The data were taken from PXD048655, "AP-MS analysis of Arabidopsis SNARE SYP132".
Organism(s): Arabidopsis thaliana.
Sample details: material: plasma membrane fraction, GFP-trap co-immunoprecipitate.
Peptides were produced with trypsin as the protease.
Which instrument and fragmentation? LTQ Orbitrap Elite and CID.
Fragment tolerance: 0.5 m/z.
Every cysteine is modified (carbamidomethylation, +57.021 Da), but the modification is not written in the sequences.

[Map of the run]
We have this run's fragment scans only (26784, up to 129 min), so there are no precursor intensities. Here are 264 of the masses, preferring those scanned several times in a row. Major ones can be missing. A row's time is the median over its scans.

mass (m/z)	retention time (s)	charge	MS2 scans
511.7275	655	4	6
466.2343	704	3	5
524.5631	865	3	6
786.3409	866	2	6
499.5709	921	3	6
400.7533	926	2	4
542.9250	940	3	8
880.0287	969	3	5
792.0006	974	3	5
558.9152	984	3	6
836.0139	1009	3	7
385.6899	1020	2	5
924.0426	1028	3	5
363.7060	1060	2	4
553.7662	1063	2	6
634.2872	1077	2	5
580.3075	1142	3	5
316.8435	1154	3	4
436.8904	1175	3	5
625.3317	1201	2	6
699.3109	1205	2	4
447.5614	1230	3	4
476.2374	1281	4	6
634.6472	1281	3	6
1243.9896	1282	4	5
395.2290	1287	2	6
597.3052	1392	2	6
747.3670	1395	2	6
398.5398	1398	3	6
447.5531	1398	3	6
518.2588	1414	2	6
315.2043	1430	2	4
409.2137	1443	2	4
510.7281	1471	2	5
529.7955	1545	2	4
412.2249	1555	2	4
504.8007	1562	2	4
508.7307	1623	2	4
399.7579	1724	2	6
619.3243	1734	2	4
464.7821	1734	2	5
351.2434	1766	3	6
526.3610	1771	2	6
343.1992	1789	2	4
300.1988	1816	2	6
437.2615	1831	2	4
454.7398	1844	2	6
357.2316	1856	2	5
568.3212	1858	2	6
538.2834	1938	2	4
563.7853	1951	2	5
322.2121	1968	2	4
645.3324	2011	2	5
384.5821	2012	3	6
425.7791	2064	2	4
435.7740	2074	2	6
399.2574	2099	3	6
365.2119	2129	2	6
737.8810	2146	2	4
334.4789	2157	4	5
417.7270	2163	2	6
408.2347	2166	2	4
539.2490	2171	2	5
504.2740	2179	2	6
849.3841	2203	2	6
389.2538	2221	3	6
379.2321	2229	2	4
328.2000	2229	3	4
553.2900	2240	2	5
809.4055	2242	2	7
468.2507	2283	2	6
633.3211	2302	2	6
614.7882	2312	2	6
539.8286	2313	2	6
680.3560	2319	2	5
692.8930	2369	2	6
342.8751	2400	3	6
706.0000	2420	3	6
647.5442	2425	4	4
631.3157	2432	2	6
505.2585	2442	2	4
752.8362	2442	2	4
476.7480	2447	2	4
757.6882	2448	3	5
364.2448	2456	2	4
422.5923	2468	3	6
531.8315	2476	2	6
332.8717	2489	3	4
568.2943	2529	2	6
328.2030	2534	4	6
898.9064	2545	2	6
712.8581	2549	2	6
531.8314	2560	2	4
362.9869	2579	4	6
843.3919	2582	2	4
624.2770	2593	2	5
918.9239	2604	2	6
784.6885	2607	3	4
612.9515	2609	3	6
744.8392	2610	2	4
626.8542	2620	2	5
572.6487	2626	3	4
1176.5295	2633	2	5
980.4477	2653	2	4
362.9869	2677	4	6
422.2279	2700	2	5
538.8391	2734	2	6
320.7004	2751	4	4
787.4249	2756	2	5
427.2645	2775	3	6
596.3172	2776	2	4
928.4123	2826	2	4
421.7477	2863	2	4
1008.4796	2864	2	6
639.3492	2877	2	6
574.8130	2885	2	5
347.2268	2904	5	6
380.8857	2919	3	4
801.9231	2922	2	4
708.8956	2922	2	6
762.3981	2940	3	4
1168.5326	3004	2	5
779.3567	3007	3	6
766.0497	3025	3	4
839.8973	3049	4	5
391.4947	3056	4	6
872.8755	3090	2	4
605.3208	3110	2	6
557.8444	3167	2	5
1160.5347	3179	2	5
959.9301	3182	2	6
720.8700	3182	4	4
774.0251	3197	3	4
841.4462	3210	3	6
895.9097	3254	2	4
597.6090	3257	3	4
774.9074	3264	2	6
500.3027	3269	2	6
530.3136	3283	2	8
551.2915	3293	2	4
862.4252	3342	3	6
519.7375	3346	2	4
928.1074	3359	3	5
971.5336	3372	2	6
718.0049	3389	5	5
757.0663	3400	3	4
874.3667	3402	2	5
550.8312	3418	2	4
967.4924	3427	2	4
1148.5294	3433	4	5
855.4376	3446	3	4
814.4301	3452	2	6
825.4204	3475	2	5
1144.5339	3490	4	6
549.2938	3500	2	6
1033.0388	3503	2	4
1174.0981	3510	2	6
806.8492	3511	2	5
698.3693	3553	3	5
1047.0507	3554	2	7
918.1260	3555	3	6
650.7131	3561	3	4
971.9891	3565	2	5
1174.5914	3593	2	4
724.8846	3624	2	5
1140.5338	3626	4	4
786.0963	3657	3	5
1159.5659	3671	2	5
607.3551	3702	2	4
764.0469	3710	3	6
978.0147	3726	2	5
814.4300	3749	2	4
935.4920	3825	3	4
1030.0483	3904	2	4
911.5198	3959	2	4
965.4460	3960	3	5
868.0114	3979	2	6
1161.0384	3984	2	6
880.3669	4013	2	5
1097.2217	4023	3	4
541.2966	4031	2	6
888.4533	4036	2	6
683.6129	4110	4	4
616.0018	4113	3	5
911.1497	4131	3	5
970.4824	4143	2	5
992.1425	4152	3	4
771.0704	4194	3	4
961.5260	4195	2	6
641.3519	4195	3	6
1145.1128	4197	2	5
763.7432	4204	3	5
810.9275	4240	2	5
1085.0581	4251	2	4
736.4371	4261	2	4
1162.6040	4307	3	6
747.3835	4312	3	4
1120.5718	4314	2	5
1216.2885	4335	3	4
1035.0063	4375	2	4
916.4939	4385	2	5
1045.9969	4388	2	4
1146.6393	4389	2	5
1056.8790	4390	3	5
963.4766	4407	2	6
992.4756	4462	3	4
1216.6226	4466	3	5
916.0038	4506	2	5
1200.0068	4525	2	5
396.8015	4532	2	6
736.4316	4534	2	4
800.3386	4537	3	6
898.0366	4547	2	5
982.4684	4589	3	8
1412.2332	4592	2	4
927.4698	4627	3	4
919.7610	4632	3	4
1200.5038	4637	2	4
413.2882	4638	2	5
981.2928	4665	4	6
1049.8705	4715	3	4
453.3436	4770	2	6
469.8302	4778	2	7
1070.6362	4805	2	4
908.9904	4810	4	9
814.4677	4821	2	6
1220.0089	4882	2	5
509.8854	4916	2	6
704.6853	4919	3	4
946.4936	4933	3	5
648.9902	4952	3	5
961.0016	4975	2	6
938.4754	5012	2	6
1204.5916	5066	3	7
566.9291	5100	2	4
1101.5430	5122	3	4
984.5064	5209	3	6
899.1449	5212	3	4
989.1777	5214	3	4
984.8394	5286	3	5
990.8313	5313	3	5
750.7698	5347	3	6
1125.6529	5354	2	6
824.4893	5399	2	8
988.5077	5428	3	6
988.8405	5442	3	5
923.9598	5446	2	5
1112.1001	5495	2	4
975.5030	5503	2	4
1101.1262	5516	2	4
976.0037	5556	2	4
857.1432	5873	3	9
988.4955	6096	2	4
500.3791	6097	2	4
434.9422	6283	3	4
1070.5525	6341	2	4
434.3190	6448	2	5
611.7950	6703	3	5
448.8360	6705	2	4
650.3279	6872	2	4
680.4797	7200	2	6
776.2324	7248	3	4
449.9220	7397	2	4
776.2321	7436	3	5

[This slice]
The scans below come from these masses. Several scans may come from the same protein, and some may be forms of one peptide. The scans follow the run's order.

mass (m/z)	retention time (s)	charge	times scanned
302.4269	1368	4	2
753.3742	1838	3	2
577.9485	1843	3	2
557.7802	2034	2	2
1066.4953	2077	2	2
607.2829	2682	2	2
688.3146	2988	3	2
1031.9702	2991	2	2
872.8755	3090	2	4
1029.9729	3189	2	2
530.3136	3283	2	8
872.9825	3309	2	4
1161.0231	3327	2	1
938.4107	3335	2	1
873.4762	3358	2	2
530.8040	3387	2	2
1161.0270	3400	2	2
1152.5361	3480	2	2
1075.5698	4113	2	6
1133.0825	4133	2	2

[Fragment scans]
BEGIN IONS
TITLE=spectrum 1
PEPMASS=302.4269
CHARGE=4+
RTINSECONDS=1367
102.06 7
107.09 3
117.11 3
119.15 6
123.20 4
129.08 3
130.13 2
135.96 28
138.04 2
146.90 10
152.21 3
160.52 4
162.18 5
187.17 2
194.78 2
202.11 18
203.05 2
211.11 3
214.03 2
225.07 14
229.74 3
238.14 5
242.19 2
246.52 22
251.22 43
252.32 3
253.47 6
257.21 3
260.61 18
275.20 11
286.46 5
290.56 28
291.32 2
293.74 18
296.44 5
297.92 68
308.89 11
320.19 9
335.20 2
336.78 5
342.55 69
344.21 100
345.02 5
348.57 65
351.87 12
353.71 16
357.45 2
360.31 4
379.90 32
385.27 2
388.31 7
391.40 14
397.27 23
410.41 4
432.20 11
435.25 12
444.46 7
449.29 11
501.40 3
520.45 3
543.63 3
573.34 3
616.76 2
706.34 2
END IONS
Matched peaks:
  146.90 y_1 +K
  275.20 y_2 +K
  388.31 y_3 +I
  501.40 y_4 +L
  251.22 y_4^2
  308.89 y_5^2 +D
  344.21 y_6^2 +A
  379.90 y_7^2 +A
  444.46 y_8^2 +E
  348.57 y_9^3 +R
  320.19 b_2 +YR
  449.29 b_3 +E
  225.07 b_3^2
  520.45 b_4 +A
  260.61 b_4^2
  706.34 b_6 +AD
  353.71 b_6^2
  410.41 b_7^2 +L
  257.21 y_2-H2O
  435.25 y_8-H2O^2
  432.20 b_3-NH3
  297.92 precursor-H2O^4
  135.96 imm Y
Interpretation: YREAADLIKK
Estimated probability: 99%
Protein: Ribulose bisphosphate carboxylase/oxygenase activase, chloroplastic (RCA, P10896)

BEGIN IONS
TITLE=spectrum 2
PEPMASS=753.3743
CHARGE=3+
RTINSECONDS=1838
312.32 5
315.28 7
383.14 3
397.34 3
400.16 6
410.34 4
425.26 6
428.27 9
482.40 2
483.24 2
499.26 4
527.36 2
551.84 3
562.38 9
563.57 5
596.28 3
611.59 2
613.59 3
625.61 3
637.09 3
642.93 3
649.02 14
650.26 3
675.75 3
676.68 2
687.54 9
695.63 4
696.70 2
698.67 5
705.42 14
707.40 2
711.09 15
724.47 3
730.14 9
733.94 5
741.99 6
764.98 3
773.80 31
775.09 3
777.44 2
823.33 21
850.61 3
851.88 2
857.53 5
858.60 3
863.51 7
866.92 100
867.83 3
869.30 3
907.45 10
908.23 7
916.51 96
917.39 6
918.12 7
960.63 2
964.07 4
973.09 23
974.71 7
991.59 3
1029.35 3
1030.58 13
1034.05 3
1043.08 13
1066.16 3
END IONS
Matched peaks:
  312.32 y_2 +HR
  425.26 y_3 +L
  562.38 y_4 +H
  863.51 y_7 +STI
  991.59 y_8 +Q
  773.80 y_12^2
  823.33 y_13^2 +V
  866.92 y_14^2 +S
  649.02 y_16^3 +IV
  711.09 y_18^3 +AD
  730.14 y_19^3 +G
  315.28 b_4
  428.27 b_5 +I
  527.36 b_6 +V
  850.61 b_9 +SVH
  741.99 b_14^2
  907.45 y_15-NH3^2 or y_15-H2O^2
Interpretation: AGADIVSVHCEQQSTIHLHR
Estimated probability: 99%
Protein: Ribulose-5-phosphate-3-epimerase, chloroplastic (RPE, Q9SAU2)

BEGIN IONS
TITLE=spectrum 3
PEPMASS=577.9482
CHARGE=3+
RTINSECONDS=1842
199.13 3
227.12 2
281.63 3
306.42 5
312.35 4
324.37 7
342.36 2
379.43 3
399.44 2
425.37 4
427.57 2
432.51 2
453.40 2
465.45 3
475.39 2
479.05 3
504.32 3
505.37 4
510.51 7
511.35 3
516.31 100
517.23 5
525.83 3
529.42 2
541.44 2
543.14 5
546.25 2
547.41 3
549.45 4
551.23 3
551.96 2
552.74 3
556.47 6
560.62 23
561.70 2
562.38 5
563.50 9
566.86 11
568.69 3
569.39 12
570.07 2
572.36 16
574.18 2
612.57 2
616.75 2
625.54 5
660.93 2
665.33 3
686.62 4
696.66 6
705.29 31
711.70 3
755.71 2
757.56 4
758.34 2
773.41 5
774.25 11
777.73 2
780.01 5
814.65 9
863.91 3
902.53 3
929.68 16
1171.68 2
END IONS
Compared with scan 2, the neutral mass is about 526.28 Da lighter. Recurring here: that scan's y_2, y_3, y_4 and y_12^2. Shifted by that mass, divided by the ion's charge: scan 2's b_9 to 324.37 (b_3 here), y_13^2 to 560.62 (y_9^2 here).
Matched peaks:
  312.35 y_2 +HR
  425.37 y_3 +L
  562.38 y_4 +H
  432.51 y_7^2 +STI
  560.62 y_9^2 +QQ
  705.29 y_11^2 +CE
  773.41 y_12^2 +H
  516.31 y_12^3
  324.37 b_3 +SVH
  572.36 precursor-H2O^3
Interpretation: SVHCEQQSTIHLHR
Estimated probability: 99%
Protein: Ribulose-5-phosphate-3-epimerase, chloroplastic (RPE, Q9SAU2)

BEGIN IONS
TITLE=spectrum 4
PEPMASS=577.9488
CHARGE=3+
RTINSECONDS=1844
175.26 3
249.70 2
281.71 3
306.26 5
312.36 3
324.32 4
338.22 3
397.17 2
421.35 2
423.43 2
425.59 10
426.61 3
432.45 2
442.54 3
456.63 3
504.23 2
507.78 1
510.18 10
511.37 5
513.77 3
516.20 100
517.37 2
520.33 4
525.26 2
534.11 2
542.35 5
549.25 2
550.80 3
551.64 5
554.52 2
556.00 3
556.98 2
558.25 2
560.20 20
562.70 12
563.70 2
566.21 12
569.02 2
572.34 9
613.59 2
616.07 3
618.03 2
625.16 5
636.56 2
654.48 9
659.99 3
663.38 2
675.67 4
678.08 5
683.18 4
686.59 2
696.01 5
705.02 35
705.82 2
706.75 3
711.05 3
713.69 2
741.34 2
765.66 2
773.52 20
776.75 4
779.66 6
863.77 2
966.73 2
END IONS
Same precursor as scan 3 and at about the same time. Recurring here: scan 3's b_3, y_2, y_3, y_4, y_9^2, y_11^2, y_12^2 and y_12^3.
Matched peaks:
  175.26 y_1 +R
  312.36 y_2 +H
  425.59 y_3 +L
  562.70 y_4 +H
  675.67 y_5 +I
  776.75 y_6 +T
  863.77 y_7 +S
  560.20 y_9^2 +QQ
  625.16 y_10^2 +E
  705.02 y_11^2 +C
  773.52 y_12^2 +H
  516.20 y_12^3
  324.32 b_3 +SVH
  654.48 b_11^2
  711.05 b_12^2 +L
  779.66 b_13^2 +H
  510.18 y_12-H2O^3
  572.34 precursor-H2O^3
  426.61 y_3 isotope
  563.70 y_4 isotope
Interpretation: SVHCEQQSTIHLHR
Estimated probability: 99%
Protein: Ribulose-5-phosphate-3-epimerase, chloroplastic (RPE, Q9SAU2)

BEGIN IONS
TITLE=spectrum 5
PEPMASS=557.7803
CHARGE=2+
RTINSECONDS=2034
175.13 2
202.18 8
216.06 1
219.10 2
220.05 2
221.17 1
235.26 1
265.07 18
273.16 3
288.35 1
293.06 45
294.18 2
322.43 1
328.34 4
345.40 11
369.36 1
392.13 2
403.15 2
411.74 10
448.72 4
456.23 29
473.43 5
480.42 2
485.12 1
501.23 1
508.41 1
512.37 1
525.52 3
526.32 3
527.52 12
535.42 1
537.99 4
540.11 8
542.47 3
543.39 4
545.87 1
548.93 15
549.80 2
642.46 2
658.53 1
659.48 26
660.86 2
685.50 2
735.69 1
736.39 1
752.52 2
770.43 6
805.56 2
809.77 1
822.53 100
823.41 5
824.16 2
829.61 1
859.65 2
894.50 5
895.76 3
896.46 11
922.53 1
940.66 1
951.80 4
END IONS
Matched peaks:
  175.13 y_1 +R
  345.40 y_3 +GL
  473.43 y_4 +Q
  659.48 y_6 +VS
  822.53 y_7 +Y
  411.74 y_7^2
  293.06 b_2 +YE
  456.23 b_3 +Y
  770.43 b_6 +VSQ
  328.34 y_3-NH3
  542.47 y_5-H2O
  543.39 y_5-NH3
  265.07 a_2
  548.93 precursor-H2O^2
  823.41 y_7 isotope
Interpretation: YEYVSQGLR
Estimated probability: 99%
Protein: Ribulose bisphosphate carboxylase/oxygenase activase, chloroplastic (RCA, P10896)

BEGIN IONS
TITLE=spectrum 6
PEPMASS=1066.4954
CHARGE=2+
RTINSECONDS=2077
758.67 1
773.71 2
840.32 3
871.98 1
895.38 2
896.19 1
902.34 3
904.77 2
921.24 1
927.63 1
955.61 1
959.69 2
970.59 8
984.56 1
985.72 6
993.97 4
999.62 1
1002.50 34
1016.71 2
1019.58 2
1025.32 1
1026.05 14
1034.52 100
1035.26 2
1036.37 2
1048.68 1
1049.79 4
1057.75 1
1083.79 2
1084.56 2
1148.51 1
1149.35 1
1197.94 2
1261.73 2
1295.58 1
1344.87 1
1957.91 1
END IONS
Matched peaks:
  902.34 y_7
  1049.79 y_8 +M[+15.9949]
  1261.73 y_10 +LV
  984.56 b_8
  970.59 b_16-H2O^2
Interpretation: LM[+31.9898]EYGNMLVM[+15.9949]EQENVKR
Estimated probability: 20%
Not ruled out: LMEYGNM[+31.9898]LVM[+15.9949]EQENVKR, 15%
These differ only in where the modification sits.
Protein: Ribulose bisphosphate carboxylase/oxygenase activase, chloroplastic (RCA, P10896), if the peptide is right

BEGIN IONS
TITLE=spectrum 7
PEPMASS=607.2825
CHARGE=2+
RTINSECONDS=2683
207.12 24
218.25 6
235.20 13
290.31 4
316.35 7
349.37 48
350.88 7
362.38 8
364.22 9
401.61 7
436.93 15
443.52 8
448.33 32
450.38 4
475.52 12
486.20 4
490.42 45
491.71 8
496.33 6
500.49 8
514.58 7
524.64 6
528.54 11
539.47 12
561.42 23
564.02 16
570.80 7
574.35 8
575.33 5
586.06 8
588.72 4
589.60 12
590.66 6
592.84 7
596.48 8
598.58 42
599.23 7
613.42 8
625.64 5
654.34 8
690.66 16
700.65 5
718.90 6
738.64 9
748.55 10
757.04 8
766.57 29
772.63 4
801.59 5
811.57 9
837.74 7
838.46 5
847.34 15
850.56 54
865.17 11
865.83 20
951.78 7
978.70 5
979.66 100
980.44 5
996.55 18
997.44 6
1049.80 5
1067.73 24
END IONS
Matched peaks:
  218.25 y_2 +AK
  349.37 y_3 +M
  448.33 y_4 +V
  561.42 y_5 +L
  690.66 y_6 +E
  850.56 y_7 +C
  979.66 y_8 +Q[+0.9840]
  490.42 y_8^2
  564.02 y_9^2 +F
  235.20 b_2 +SF
  364.22 b_3 +Q[+0.9840]
  766.57 b_6 +CEL
  996.55 b_8 +VM
  1067.73 b_9 +A
  748.55 b_6-H2O
  978.70 b_8-H2O
  207.12 a_2
  496.33 a_4
  598.58 precursor-H2O^2
  997.44 b_8 isotope
Interpretation: SFQ[+0.9840]CELVMAK
Estimated probability: 99%
Protein: Ribulose bisphosphate carboxylase/oxygenase activase, chloroplastic (RCA, P10896)

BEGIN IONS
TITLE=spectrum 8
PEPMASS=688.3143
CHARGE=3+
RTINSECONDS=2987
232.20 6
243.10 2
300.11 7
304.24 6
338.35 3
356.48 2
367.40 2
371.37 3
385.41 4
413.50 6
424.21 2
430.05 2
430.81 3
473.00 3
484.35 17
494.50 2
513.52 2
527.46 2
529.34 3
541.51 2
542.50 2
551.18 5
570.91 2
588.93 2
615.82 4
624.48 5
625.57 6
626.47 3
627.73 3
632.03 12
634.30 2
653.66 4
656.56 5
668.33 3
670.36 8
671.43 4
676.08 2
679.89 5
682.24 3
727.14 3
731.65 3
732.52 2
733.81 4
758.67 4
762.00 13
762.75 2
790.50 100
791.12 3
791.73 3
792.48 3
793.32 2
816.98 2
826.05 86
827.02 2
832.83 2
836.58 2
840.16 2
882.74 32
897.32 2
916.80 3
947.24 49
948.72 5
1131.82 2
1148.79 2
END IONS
Matched peaks: none
Interpretation: no confident match

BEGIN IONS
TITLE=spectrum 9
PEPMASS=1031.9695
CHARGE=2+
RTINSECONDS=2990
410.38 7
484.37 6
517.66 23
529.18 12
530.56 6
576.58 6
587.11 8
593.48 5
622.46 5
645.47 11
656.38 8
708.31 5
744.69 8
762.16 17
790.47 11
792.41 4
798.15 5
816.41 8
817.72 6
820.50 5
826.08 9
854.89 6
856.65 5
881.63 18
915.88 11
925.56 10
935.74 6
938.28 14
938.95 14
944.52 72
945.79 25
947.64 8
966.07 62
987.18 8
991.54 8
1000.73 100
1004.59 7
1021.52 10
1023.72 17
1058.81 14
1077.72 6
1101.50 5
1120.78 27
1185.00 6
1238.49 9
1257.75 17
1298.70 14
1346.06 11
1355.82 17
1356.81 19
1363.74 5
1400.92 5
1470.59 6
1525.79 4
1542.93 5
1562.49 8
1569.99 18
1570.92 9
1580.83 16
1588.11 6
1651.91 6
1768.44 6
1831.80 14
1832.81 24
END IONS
Matched peaks: none
Interpretation: no reliable match

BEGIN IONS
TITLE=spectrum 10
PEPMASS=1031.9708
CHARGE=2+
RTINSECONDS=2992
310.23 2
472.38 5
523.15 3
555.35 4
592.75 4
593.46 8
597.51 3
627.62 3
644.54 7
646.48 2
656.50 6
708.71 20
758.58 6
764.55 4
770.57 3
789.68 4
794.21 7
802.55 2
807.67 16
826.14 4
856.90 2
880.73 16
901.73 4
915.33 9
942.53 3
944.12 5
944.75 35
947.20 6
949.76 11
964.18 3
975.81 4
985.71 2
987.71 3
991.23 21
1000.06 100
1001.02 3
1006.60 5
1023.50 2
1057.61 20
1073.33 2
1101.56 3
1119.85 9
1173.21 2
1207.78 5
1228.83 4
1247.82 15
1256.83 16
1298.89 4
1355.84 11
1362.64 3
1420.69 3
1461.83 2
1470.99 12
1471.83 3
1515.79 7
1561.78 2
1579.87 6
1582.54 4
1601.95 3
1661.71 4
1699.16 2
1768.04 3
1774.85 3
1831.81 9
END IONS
Matched peaks:
  593.46 y_5
  708.71 y_6 +D
  807.67 y_7 +V
  944.75 y_8 +H
  1057.61 y_9 +I
  1247.82 y_10 +W[+3.9949]
  1362.64 y_11 +D
  1579.87 y_13 +GC
  826.14 y_14^2 +A
  947.20 y_16^2 +EL
  1006.60 b_9
  1119.85 b_10 +I
  1256.83 b_11 +H
  1355.84 b_12 +V
  1470.99 b_13 +D
  1831.81 b_16 +VM[+15.9949]D
  789.68 y_7-H2O
  1561.78 y_13-H2O
  1699.16 b_15-H2O
  1228.83 a_11
  1471.83 b_13 isotope
Interpretation: AVELAGCDW[+3.9949]IHVDVM[+15.9949]DGR
Estimated probability: 90%
Protein: Ribulose-5-phosphate-3-epimerase, chloroplastic (RPE, Q9SAU2)

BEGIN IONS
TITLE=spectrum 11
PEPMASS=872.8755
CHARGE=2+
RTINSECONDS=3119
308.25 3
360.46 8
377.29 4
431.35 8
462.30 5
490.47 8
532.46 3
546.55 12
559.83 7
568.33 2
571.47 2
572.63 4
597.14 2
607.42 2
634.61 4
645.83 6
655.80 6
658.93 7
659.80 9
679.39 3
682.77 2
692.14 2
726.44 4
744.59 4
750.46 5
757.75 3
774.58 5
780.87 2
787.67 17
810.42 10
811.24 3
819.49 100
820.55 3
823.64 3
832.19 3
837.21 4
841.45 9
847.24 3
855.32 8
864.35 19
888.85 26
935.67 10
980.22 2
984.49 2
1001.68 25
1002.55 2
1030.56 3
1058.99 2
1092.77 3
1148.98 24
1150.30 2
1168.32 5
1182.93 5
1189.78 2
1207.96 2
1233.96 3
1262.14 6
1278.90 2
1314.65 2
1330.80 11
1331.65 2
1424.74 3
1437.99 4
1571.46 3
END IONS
Matched peaks:
  360.46 y_4
  431.35 y_5 +A
  546.55 y_6 +D
  659.80 y_7 +L
  774.58 y_8 +D
  888.85 y_9 +N
  1001.68 y_10 +I
  1148.98 y_11 +F
  744.59 b_5
  1314.65 b_10
  726.44 b_5-H2O
  1424.74 b_12-H2O
  864.35 precursor-H2O^2
  1002.55 y_10 isotope
Interpretation: M[+31.9898]CCLFINDLDAGAGR
Estimated probability: 90%
Protein: Ribulose bisphosphate carboxylase/oxygenase activase, chloroplastic (RCA, P10896)

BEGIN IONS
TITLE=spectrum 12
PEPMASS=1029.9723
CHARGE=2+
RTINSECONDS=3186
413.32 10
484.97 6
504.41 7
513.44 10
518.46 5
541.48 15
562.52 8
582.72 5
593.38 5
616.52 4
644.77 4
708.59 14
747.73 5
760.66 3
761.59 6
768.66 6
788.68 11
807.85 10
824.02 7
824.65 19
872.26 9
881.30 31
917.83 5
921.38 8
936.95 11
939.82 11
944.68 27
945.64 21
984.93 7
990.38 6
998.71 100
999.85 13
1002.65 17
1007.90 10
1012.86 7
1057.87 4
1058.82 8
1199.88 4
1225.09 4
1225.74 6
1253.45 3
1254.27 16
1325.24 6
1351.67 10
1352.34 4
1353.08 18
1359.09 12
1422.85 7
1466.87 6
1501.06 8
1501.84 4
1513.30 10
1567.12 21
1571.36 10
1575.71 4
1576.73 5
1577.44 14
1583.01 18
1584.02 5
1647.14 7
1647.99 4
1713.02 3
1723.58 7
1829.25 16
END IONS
Compared with scan 10, this peptide measures about 4.00 Da lighter. Recurring here: that scan's y_5, y_6, y_7, y_8 and y_9. Moved by the same mass: that scan's b_9 to 1002.65, b_12 to 1351.67, b_13 to 1466.87, y_11 to 1359.09, y_13 to 1575.71.
Matched peaks:
  593.38 y_5
  708.59 y_6 +D
  807.85 y_7 +V
  944.68 y_8 +H
  1057.87 y_9 +I
  1359.09 y_11 +DW
  1575.71 y_13 +GC
  824.02 y_14^2 +A
  413.32 b_4
  541.48 b_6 +AG
  1002.65 b_9 +CDW
  1351.67 b_12 +IHV
  1466.87 b_13 +D
  1713.02 b_15 +VM[+15.9949]
  1225.74 y_10-H2O
  513.44 a_6
  788.68 y_13^2 or a_8
  945.64 y_8 isotope
  1576.73 y_13 isotope
Interpretation: AVELAGCDWIHVDVM[+15.9949]DGR
Estimated probability: 99%
Protein: Ribulose-5-phosphate-3-epimerase, chloroplastic (RPE, Q9SAU2)

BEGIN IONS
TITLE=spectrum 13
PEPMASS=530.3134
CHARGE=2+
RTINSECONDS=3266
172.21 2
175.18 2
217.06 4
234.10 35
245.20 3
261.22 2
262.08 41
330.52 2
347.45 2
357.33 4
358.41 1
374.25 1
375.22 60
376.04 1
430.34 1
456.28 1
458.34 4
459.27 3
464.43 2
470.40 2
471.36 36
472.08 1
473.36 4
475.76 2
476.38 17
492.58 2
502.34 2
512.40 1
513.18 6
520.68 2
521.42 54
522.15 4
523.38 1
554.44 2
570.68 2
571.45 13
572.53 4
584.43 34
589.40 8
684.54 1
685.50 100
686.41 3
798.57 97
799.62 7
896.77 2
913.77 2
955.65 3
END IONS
Matched peaks:
  374.25 y_3 +NIK
  471.36 y_4 +P
  584.43 y_5 +L
  685.50 y_6 +T
  798.57 y_7 +L
  473.36 y_8^2 +F
  262.08 b_2 +NF
  375.22 b_3 +L
  476.38 b_4 +T
  589.40 b_5 +L
  686.41 b_6 +P
  245.20 b_2-NH3
  458.34 b_4-H2O
  571.45 b_5-H2O
  234.10 a_2
  521.42 precursor-H2O^2
  376.04 b_3 isotope
  572.53 b_5-H2O isotope
  799.62 y_7 isotope
Interpretation: NFLTLPNIK
Estimated probability: 99%
Protein: Ribulose bisphosphate carboxylase/oxygenase activase, chloroplastic (RCA, P10896)

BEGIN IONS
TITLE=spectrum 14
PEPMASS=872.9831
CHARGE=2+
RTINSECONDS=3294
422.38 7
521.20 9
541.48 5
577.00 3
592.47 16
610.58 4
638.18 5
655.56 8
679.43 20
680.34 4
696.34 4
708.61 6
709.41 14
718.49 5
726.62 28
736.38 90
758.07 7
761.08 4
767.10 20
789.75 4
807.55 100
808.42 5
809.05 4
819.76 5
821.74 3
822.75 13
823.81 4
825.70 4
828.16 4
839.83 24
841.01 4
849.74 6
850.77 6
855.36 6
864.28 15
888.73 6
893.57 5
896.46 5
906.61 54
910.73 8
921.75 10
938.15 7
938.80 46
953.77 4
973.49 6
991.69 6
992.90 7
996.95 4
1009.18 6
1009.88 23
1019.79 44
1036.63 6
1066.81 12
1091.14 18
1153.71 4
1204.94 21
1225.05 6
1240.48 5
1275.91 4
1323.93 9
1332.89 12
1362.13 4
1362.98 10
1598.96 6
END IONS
Matched peaks:
  422.38 y_4
  521.20 y_5 +V
  592.47 y_6 +A
  679.43 y_7 +S
  736.38 y_8 +G
  807.55 y_9 +A
  906.61 y_10 +V
  1019.79 y_11 +L
  1204.94 y_13 +NA
  1275.91 y_14 +A
  1332.89 y_15 +G
  767.10 y_17^2 +EA
  541.48 b_6
  655.56 b_7 +N
  726.62 b_8 +A
  839.83 b_9 +L
  938.80 b_10 +V
  1009.88 b_11 +A
  1066.81 b_12 +G
  1153.71 b_13 +S
  1323.93 b_15 +AV
  1598.96 b_18 +FGA
  718.49 y_8-H2O
  789.75 y_9-H2O
  888.73 y_10-H2O
  708.61 b_8-H2O
  709.41 b_8-NH3
  821.74 b_9-H2O
  822.75 b_9-NH3
  921.75 b_10-NH3
  991.69 b_11-H2O
  910.73 a_10
  864.28 precursor-H2O^2
  680.34 y_7 isotope
  808.42 y_9 isotope
  841.01 b_9 isotope
Interpretation: VIEAGANALVAGSAVFGAK
Estimated probability: 99%
Protein: Ribulose-5-phosphate-3-epimerase, chloroplastic (RPE, Q9SAU2)

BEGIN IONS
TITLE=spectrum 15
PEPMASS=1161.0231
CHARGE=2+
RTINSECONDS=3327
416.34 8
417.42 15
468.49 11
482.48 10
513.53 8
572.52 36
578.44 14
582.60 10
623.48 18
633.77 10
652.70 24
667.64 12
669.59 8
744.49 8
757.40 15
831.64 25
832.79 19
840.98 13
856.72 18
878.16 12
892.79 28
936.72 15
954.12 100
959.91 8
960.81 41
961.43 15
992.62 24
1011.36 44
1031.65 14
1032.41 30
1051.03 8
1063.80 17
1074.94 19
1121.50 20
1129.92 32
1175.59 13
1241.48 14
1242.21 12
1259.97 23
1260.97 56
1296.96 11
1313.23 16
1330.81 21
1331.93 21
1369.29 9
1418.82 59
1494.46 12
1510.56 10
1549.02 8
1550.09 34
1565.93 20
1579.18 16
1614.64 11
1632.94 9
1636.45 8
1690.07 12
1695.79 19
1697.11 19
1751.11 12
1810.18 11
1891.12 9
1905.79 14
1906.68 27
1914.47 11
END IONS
Matched peaks:
  572.52 y_6
  744.49 y_8 +GN[+0.9840]
  831.64 y_9 +S
  960.81 y_10 +E
  1259.97 y_13 +GEL
  1330.81 y_14 +A
  1695.79 y_17 +MM[+15.9949]S
  416.34 b_4
  513.53 b_5 +P
  757.40 b_7 +IM
  669.59 y_7-H2O
  1331.93 y_14 isotope
Interpretation: MGINPIMM[+15.9949]SAGELESGN[+0.9840]AGEPAK
Estimated probability: 30%
Not ruled out: MGINPIM[+15.9949]MSAGELESGN[+0.9840]AGEPAK, 20%
These differ only in where the modification sits.
Protein: Ribulose bisphosphate carboxylase/oxygenase activase, chloroplastic (RCA, P10896), if the peptide is right

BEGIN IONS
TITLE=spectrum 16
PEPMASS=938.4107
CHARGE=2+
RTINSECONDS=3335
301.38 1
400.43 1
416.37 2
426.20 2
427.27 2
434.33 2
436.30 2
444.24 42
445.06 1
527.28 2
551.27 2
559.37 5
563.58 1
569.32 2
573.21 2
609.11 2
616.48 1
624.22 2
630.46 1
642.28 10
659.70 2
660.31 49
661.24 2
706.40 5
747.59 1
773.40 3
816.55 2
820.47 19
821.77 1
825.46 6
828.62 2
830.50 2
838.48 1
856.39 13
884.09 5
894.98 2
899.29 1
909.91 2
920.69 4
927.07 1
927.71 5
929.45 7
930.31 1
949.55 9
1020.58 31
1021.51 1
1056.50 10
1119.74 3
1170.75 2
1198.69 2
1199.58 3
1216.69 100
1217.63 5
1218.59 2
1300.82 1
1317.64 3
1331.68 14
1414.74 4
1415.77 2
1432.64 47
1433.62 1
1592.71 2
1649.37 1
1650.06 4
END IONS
Matched peaks:
  559.37 y_5
  706.40 y_6 +F
  820.47 y_7 +N
  949.55 y_8 +E
  1020.58 y_9 +A
  1119.74 y_10 +V
  1216.69 y_11 +P
  1331.68 y_12 +D
  825.46 y_15^2 +GCT
  660.31 b_6
  856.39 b_8 +PV
  1056.50 b_10 +AE
  1317.64 b_12 +NF
  551.27 y_10-H2O^2
  1199.58 y_11-NH3
  426.20 b_4-H2O
  642.28 b_6-H2O
  444.24 b_4 or y_4
  1432.64 b_13 or y_13
  929.45 precursor-H2O^2
  661.24 b_6 isotope
  1021.51 y_9 isotope
  1217.63 y_11 isotope
Interpretation: PEGCTDPVAENFDPTAR
Estimated probability: 99%
Protein: Ribulose bisphosphate carboxylase/oxygenase activase, chloroplastic (RCA, P10896)

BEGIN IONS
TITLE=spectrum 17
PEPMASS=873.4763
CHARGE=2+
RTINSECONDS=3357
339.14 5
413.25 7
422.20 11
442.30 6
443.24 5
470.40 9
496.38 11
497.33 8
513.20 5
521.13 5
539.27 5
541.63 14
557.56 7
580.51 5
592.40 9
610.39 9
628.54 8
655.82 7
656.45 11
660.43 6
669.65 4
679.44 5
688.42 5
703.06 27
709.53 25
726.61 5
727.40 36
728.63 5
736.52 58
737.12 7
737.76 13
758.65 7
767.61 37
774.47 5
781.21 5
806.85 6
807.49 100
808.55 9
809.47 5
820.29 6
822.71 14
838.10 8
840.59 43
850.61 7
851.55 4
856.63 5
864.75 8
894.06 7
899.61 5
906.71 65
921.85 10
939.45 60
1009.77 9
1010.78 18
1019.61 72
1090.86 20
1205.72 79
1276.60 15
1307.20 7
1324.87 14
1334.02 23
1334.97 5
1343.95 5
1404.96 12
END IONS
Against scan 14, the neutral mass is about 0.99 Da heavier. The peaks in common include scan 14's b_6, y_4, y_6, y_7, y_8, y_9, y_10 and y_11.
Matched peaks:
  422.20 y_4
  592.40 y_6 +AV
  679.44 y_7 +S
  736.52 y_8 +G
  807.49 y_9 +A
  906.71 y_10 +V
  1019.61 y_11 +L
  1090.86 y_12 +A
  1205.72 y_13 +N[+0.9840]
  1276.60 y_14 +A
  1334.02 y_15 +G
  1404.96 y_16 +A
  703.06 y_16^2
  767.61 y_17^2 +E
  413.25 b_4
  470.40 b_5 +G
  541.63 b_6 +A
  656.45 b_7 +N[+0.9840]
  727.40 b_8 +A
  840.59 b_9 +L
  939.45 b_10 +V
  1010.78 b_11 +A
  1324.87 b_15
  709.53 b_8-H2O
  822.71 b_9-H2O
  442.30 a_5
  628.54 a_7
  864.75 precursor-H2O^2
  808.55 y_9 isotope
  1334.97 y_15 isotope
Interpretation: VIEAGAN[+0.9840]ALVAGSAVFGAK
Estimated probability: 99%
Protein: Ribulose-5-phosphate-3-epimerase, chloroplastic (RPE, Q9SAU2)

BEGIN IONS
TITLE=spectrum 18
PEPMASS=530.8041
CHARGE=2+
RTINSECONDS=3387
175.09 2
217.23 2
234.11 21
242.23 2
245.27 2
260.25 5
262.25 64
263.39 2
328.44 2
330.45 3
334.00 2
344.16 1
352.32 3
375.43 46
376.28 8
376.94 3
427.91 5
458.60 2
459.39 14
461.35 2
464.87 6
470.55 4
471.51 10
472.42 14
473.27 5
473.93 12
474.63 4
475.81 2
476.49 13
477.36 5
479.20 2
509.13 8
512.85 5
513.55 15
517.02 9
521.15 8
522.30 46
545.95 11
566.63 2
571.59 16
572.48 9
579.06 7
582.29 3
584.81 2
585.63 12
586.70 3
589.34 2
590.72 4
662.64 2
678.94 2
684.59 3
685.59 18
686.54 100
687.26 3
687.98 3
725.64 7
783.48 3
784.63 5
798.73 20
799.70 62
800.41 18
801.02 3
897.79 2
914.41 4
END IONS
Matched peaks:
  260.25 y_2 +IK
  472.42 y_4 +PN[+0.9840]
  585.63 y_5 +L
  686.54 y_6 +T
  799.70 y_7 +L
  473.93 y_8^2 +F
  262.25 b_2 +NF
  476.49 b_4 +LT
  245.27 b_2-NH3
  459.39 b_4-NH3
  571.59 b_5-H2O
  784.63 b_7-NH3
  375.43 y_3 or b_3
  473.27 y_4 isotope
  477.36 b_4 isotope
  586.70 y_5 isotope
Interpretation: NFLTLPN[+0.9840]IK
Estimated probability: 80%
Protein: Ribulose bisphosphate carboxylase/oxygenase activase, chloroplastic (RCA, P10896), if the peptide is right

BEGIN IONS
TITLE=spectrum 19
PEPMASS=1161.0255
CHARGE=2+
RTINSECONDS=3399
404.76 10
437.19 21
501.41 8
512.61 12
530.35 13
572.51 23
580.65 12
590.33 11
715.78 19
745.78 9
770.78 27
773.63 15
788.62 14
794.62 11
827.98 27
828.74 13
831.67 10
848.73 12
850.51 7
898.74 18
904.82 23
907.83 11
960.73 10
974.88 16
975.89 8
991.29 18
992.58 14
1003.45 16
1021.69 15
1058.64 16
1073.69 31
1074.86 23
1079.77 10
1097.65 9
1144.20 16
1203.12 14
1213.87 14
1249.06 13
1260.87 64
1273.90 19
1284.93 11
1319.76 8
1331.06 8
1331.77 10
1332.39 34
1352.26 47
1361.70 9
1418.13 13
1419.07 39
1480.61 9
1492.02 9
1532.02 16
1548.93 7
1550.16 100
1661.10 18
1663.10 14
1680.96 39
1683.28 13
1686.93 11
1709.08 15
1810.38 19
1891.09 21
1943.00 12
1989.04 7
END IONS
Matched peaks:
  501.41 y_5
  572.51 y_6 +A
  831.67 y_9 +SGN[+0.9840]
  960.73 y_10 +E
  1073.69 y_11 +L
  1548.93 y_16
  773.63 b_7
  1361.70 b_13
  1989.04 b_20-H2O
  1074.86 y_11 isotope
Interpretation: M[+15.9949]GINPIMMSAGELESGN[+0.9840]AGEPAK
Estimated probability: 50%
Not ruled out: MGINPIM[+15.9949]MSAGELESGN[+0.9840]AGEPAK, 20%
These differ only in where the modification sits.
Protein: Ribulose bisphosphate carboxylase/oxygenase activase, chloroplastic (RCA, P10896), if the peptide is right

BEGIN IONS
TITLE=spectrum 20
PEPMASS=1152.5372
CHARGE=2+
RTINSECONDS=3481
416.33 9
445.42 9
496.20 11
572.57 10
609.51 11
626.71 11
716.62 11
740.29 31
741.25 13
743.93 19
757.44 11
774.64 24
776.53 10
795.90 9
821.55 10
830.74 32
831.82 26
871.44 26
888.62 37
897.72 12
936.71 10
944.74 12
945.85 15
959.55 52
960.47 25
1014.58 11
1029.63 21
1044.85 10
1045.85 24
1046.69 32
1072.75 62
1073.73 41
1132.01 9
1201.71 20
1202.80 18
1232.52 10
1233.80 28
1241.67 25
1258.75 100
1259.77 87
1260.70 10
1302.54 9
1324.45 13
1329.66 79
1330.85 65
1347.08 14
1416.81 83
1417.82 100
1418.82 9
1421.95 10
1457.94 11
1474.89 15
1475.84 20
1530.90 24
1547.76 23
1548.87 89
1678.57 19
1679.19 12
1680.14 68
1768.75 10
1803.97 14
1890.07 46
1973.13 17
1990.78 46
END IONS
Matched peaks:
  572.57 y_6
  830.74 y_9 +SGN
  959.55 y_10 +E
  1072.75 y_11 +L
  1201.71 y_12 +E
  1258.75 y_13 +G
  1329.66 y_14 +A
  1416.81 y_15 +S
  1547.76 y_16 +M
  774.64 y_16^2
  416.33 b_4
  626.71 b_6 +PI
  757.44 b_7 +M
  888.62 b_8 +M
  1046.69 b_10 +SA
  1232.52 b_12 +GE
  1474.89 b_14 +LE
  1803.97 b_18
  1241.67 y_13-NH3
  1530.90 y_16-NH3
  496.20 b_5-NH3
  609.51 b_6-NH3
  871.44 b_8-NH3
  1029.63 b_10-NH3
  1457.94 b_14-NH3
  1973.13 b_20-NH3
  960.47 y_10 isotope
  1073.73 y_11 isotope
  1202.80 y_12 isotope
  1259.77 y_13 isotope
  1330.85 y_14 isotope
Interpretation: MGINPIMMSAGELESGNAGEPAK
Estimated probability: 99%
Protein: Ribulose bisphosphate carboxylase/oxygenase activase, chloroplastic (RCA, P10896)

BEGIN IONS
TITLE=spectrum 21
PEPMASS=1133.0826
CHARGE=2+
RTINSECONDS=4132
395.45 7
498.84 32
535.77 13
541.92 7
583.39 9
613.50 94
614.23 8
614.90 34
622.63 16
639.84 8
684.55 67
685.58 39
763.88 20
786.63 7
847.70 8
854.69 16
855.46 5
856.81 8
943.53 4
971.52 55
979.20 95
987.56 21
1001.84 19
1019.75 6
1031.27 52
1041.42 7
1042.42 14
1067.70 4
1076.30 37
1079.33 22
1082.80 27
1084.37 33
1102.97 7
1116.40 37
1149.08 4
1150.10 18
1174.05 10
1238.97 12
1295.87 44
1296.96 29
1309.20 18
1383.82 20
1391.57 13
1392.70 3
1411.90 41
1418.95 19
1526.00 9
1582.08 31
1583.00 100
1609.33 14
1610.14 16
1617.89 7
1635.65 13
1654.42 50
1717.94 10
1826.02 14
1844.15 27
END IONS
Matched peaks:
  613.50 y_5
  847.70 y_7 +YA
  1295.87 y_11
  1582.08 y_14 +GND
  583.39 b_5
  1418.95 b_13
  943.53 y_8-NH3
  1826.02 y_16-NH3
  395.45 a_4
  684.55 y_6 or b_6
  1296.96 y_11 isotope
Interpretation: VPIICTGNDFSTLYAPLIRD
Estimated probability: 40%
Not ruled out: PVIICTGNDFSTLYAPLIRD, 5%
Two adjacent residues could be the other way round.
Protein: Ribulose bisphosphate carboxylase/oxygenase activase, chloroplastic (RCA, P10896), if the peptide is right

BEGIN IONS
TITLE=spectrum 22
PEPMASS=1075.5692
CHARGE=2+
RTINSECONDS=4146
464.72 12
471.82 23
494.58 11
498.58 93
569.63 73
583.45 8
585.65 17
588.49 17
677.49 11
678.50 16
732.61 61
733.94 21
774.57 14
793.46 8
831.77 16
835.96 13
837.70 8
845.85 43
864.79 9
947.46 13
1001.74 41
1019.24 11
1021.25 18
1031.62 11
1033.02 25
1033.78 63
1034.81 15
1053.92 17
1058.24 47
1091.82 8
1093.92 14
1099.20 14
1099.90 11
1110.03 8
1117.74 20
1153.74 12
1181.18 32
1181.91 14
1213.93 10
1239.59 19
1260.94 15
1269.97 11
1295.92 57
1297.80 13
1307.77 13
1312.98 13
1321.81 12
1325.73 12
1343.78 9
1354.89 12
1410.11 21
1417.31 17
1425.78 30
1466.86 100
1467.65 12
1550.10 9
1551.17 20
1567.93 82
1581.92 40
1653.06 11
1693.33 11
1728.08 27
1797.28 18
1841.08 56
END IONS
Matched peaks:
  498.58 y_4
  569.63 y_5 +A
  732.61 y_6 +Y
  845.85 y_7 +L
  1033.78 y_9 +ST
  1295.92 y_11 +DF
  1410.11 y_12 +N
  1466.86 y_13 +G
  1567.93 y_14 +T
  1728.08 y_15 +C
  864.79 y_15^2
  1841.08 y_16 +I
  583.45 b_5
  1117.74 b_10
  1581.92 b_14
  1653.06 b_15 +A
  837.70 b_8-H2O
  1034.81 y_9 isotope
Interpretation: VPIICTGNDFSTLYAPLIR
Estimated probability: 99%
Protein: Ribulose bisphosphate carboxylase/oxygenase activase, chloroplastic (RCA, P10896)

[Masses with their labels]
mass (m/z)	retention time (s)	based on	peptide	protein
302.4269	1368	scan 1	YREAADLIKK	RCA
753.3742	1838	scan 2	AGADIVSVHCEQQSTIHLHR	RPE
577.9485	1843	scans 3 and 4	SVHCEQQSTIHLHR	RPE
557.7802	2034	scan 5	YEYVSQGLR	RCA
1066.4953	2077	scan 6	LM[+31.9898]EYGNMLVM[+15.9949]EQENVKR (only a guess)	RCA, if the peptide is right
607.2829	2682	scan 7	SFQ[+0.9840]CELVMAK	RCA
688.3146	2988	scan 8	unassigned	-
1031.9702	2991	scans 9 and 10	AVELAGCDW[+3.9949]IHVDVM[+15.9949]DGR	RPE
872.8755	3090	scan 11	M[+31.9898]CCLFINDLDAGAGR	RCA
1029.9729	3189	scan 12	AVELAGCDWIHVDVM[+15.9949]DGR	RPE
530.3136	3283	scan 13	NFLTLPNIK	RCA
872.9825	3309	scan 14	VIEAGANALVAGSAVFGAK	RPE
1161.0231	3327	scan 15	MGINPIMM[+15.9949]SAGELESGN[+0.9840]AGEPAK (only a guess)	RCA, if the peptide is right
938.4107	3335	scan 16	PEGCTDPVAENFDPTAR	RCA
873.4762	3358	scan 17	VIEAGAN[+0.9840]ALVAGSAVFGAK	RPE
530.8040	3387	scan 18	NFLTLPN[+0.9840]IK (uncertain)	RCA, if the peptide is right
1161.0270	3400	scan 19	M[+15.9949]GINPIMMSAGELESGN[+0.9840]AGEPAK (only a guess)	RCA, if the peptide is right
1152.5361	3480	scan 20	MGINPIMMSAGELESGNAGEPAK	RCA
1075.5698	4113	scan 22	VPIICTGNDFSTLYAPLIR	RCA
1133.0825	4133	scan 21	VPIICTGNDFSTLYAPLIRD (only a guess)	RCA, if the peptide is right

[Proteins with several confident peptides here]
- Scans 1, 5, 7, 11, 13, 16, 20 and 22: 8 peptides of Ribulose bisphosphate carboxylase/oxygenase activase, chloroplastic (RCA, P10896). These scans cover residues 112-120, 148-156, 172-204, 210-219, 222-236, 278-296 and 448-464 of its 474 residues. Scans 6, 15, 18, 19 and 21 may belong here too.
- Scans 2, 3, 4, 10, 12, 14 and 17: 4 peptides of Ribulose-5-phosphate-3-epimerase, chloroplastic (RPE, Q9SAU2). These scans cover residues 78-95, 137-156 and 243-261 of its 281 residues.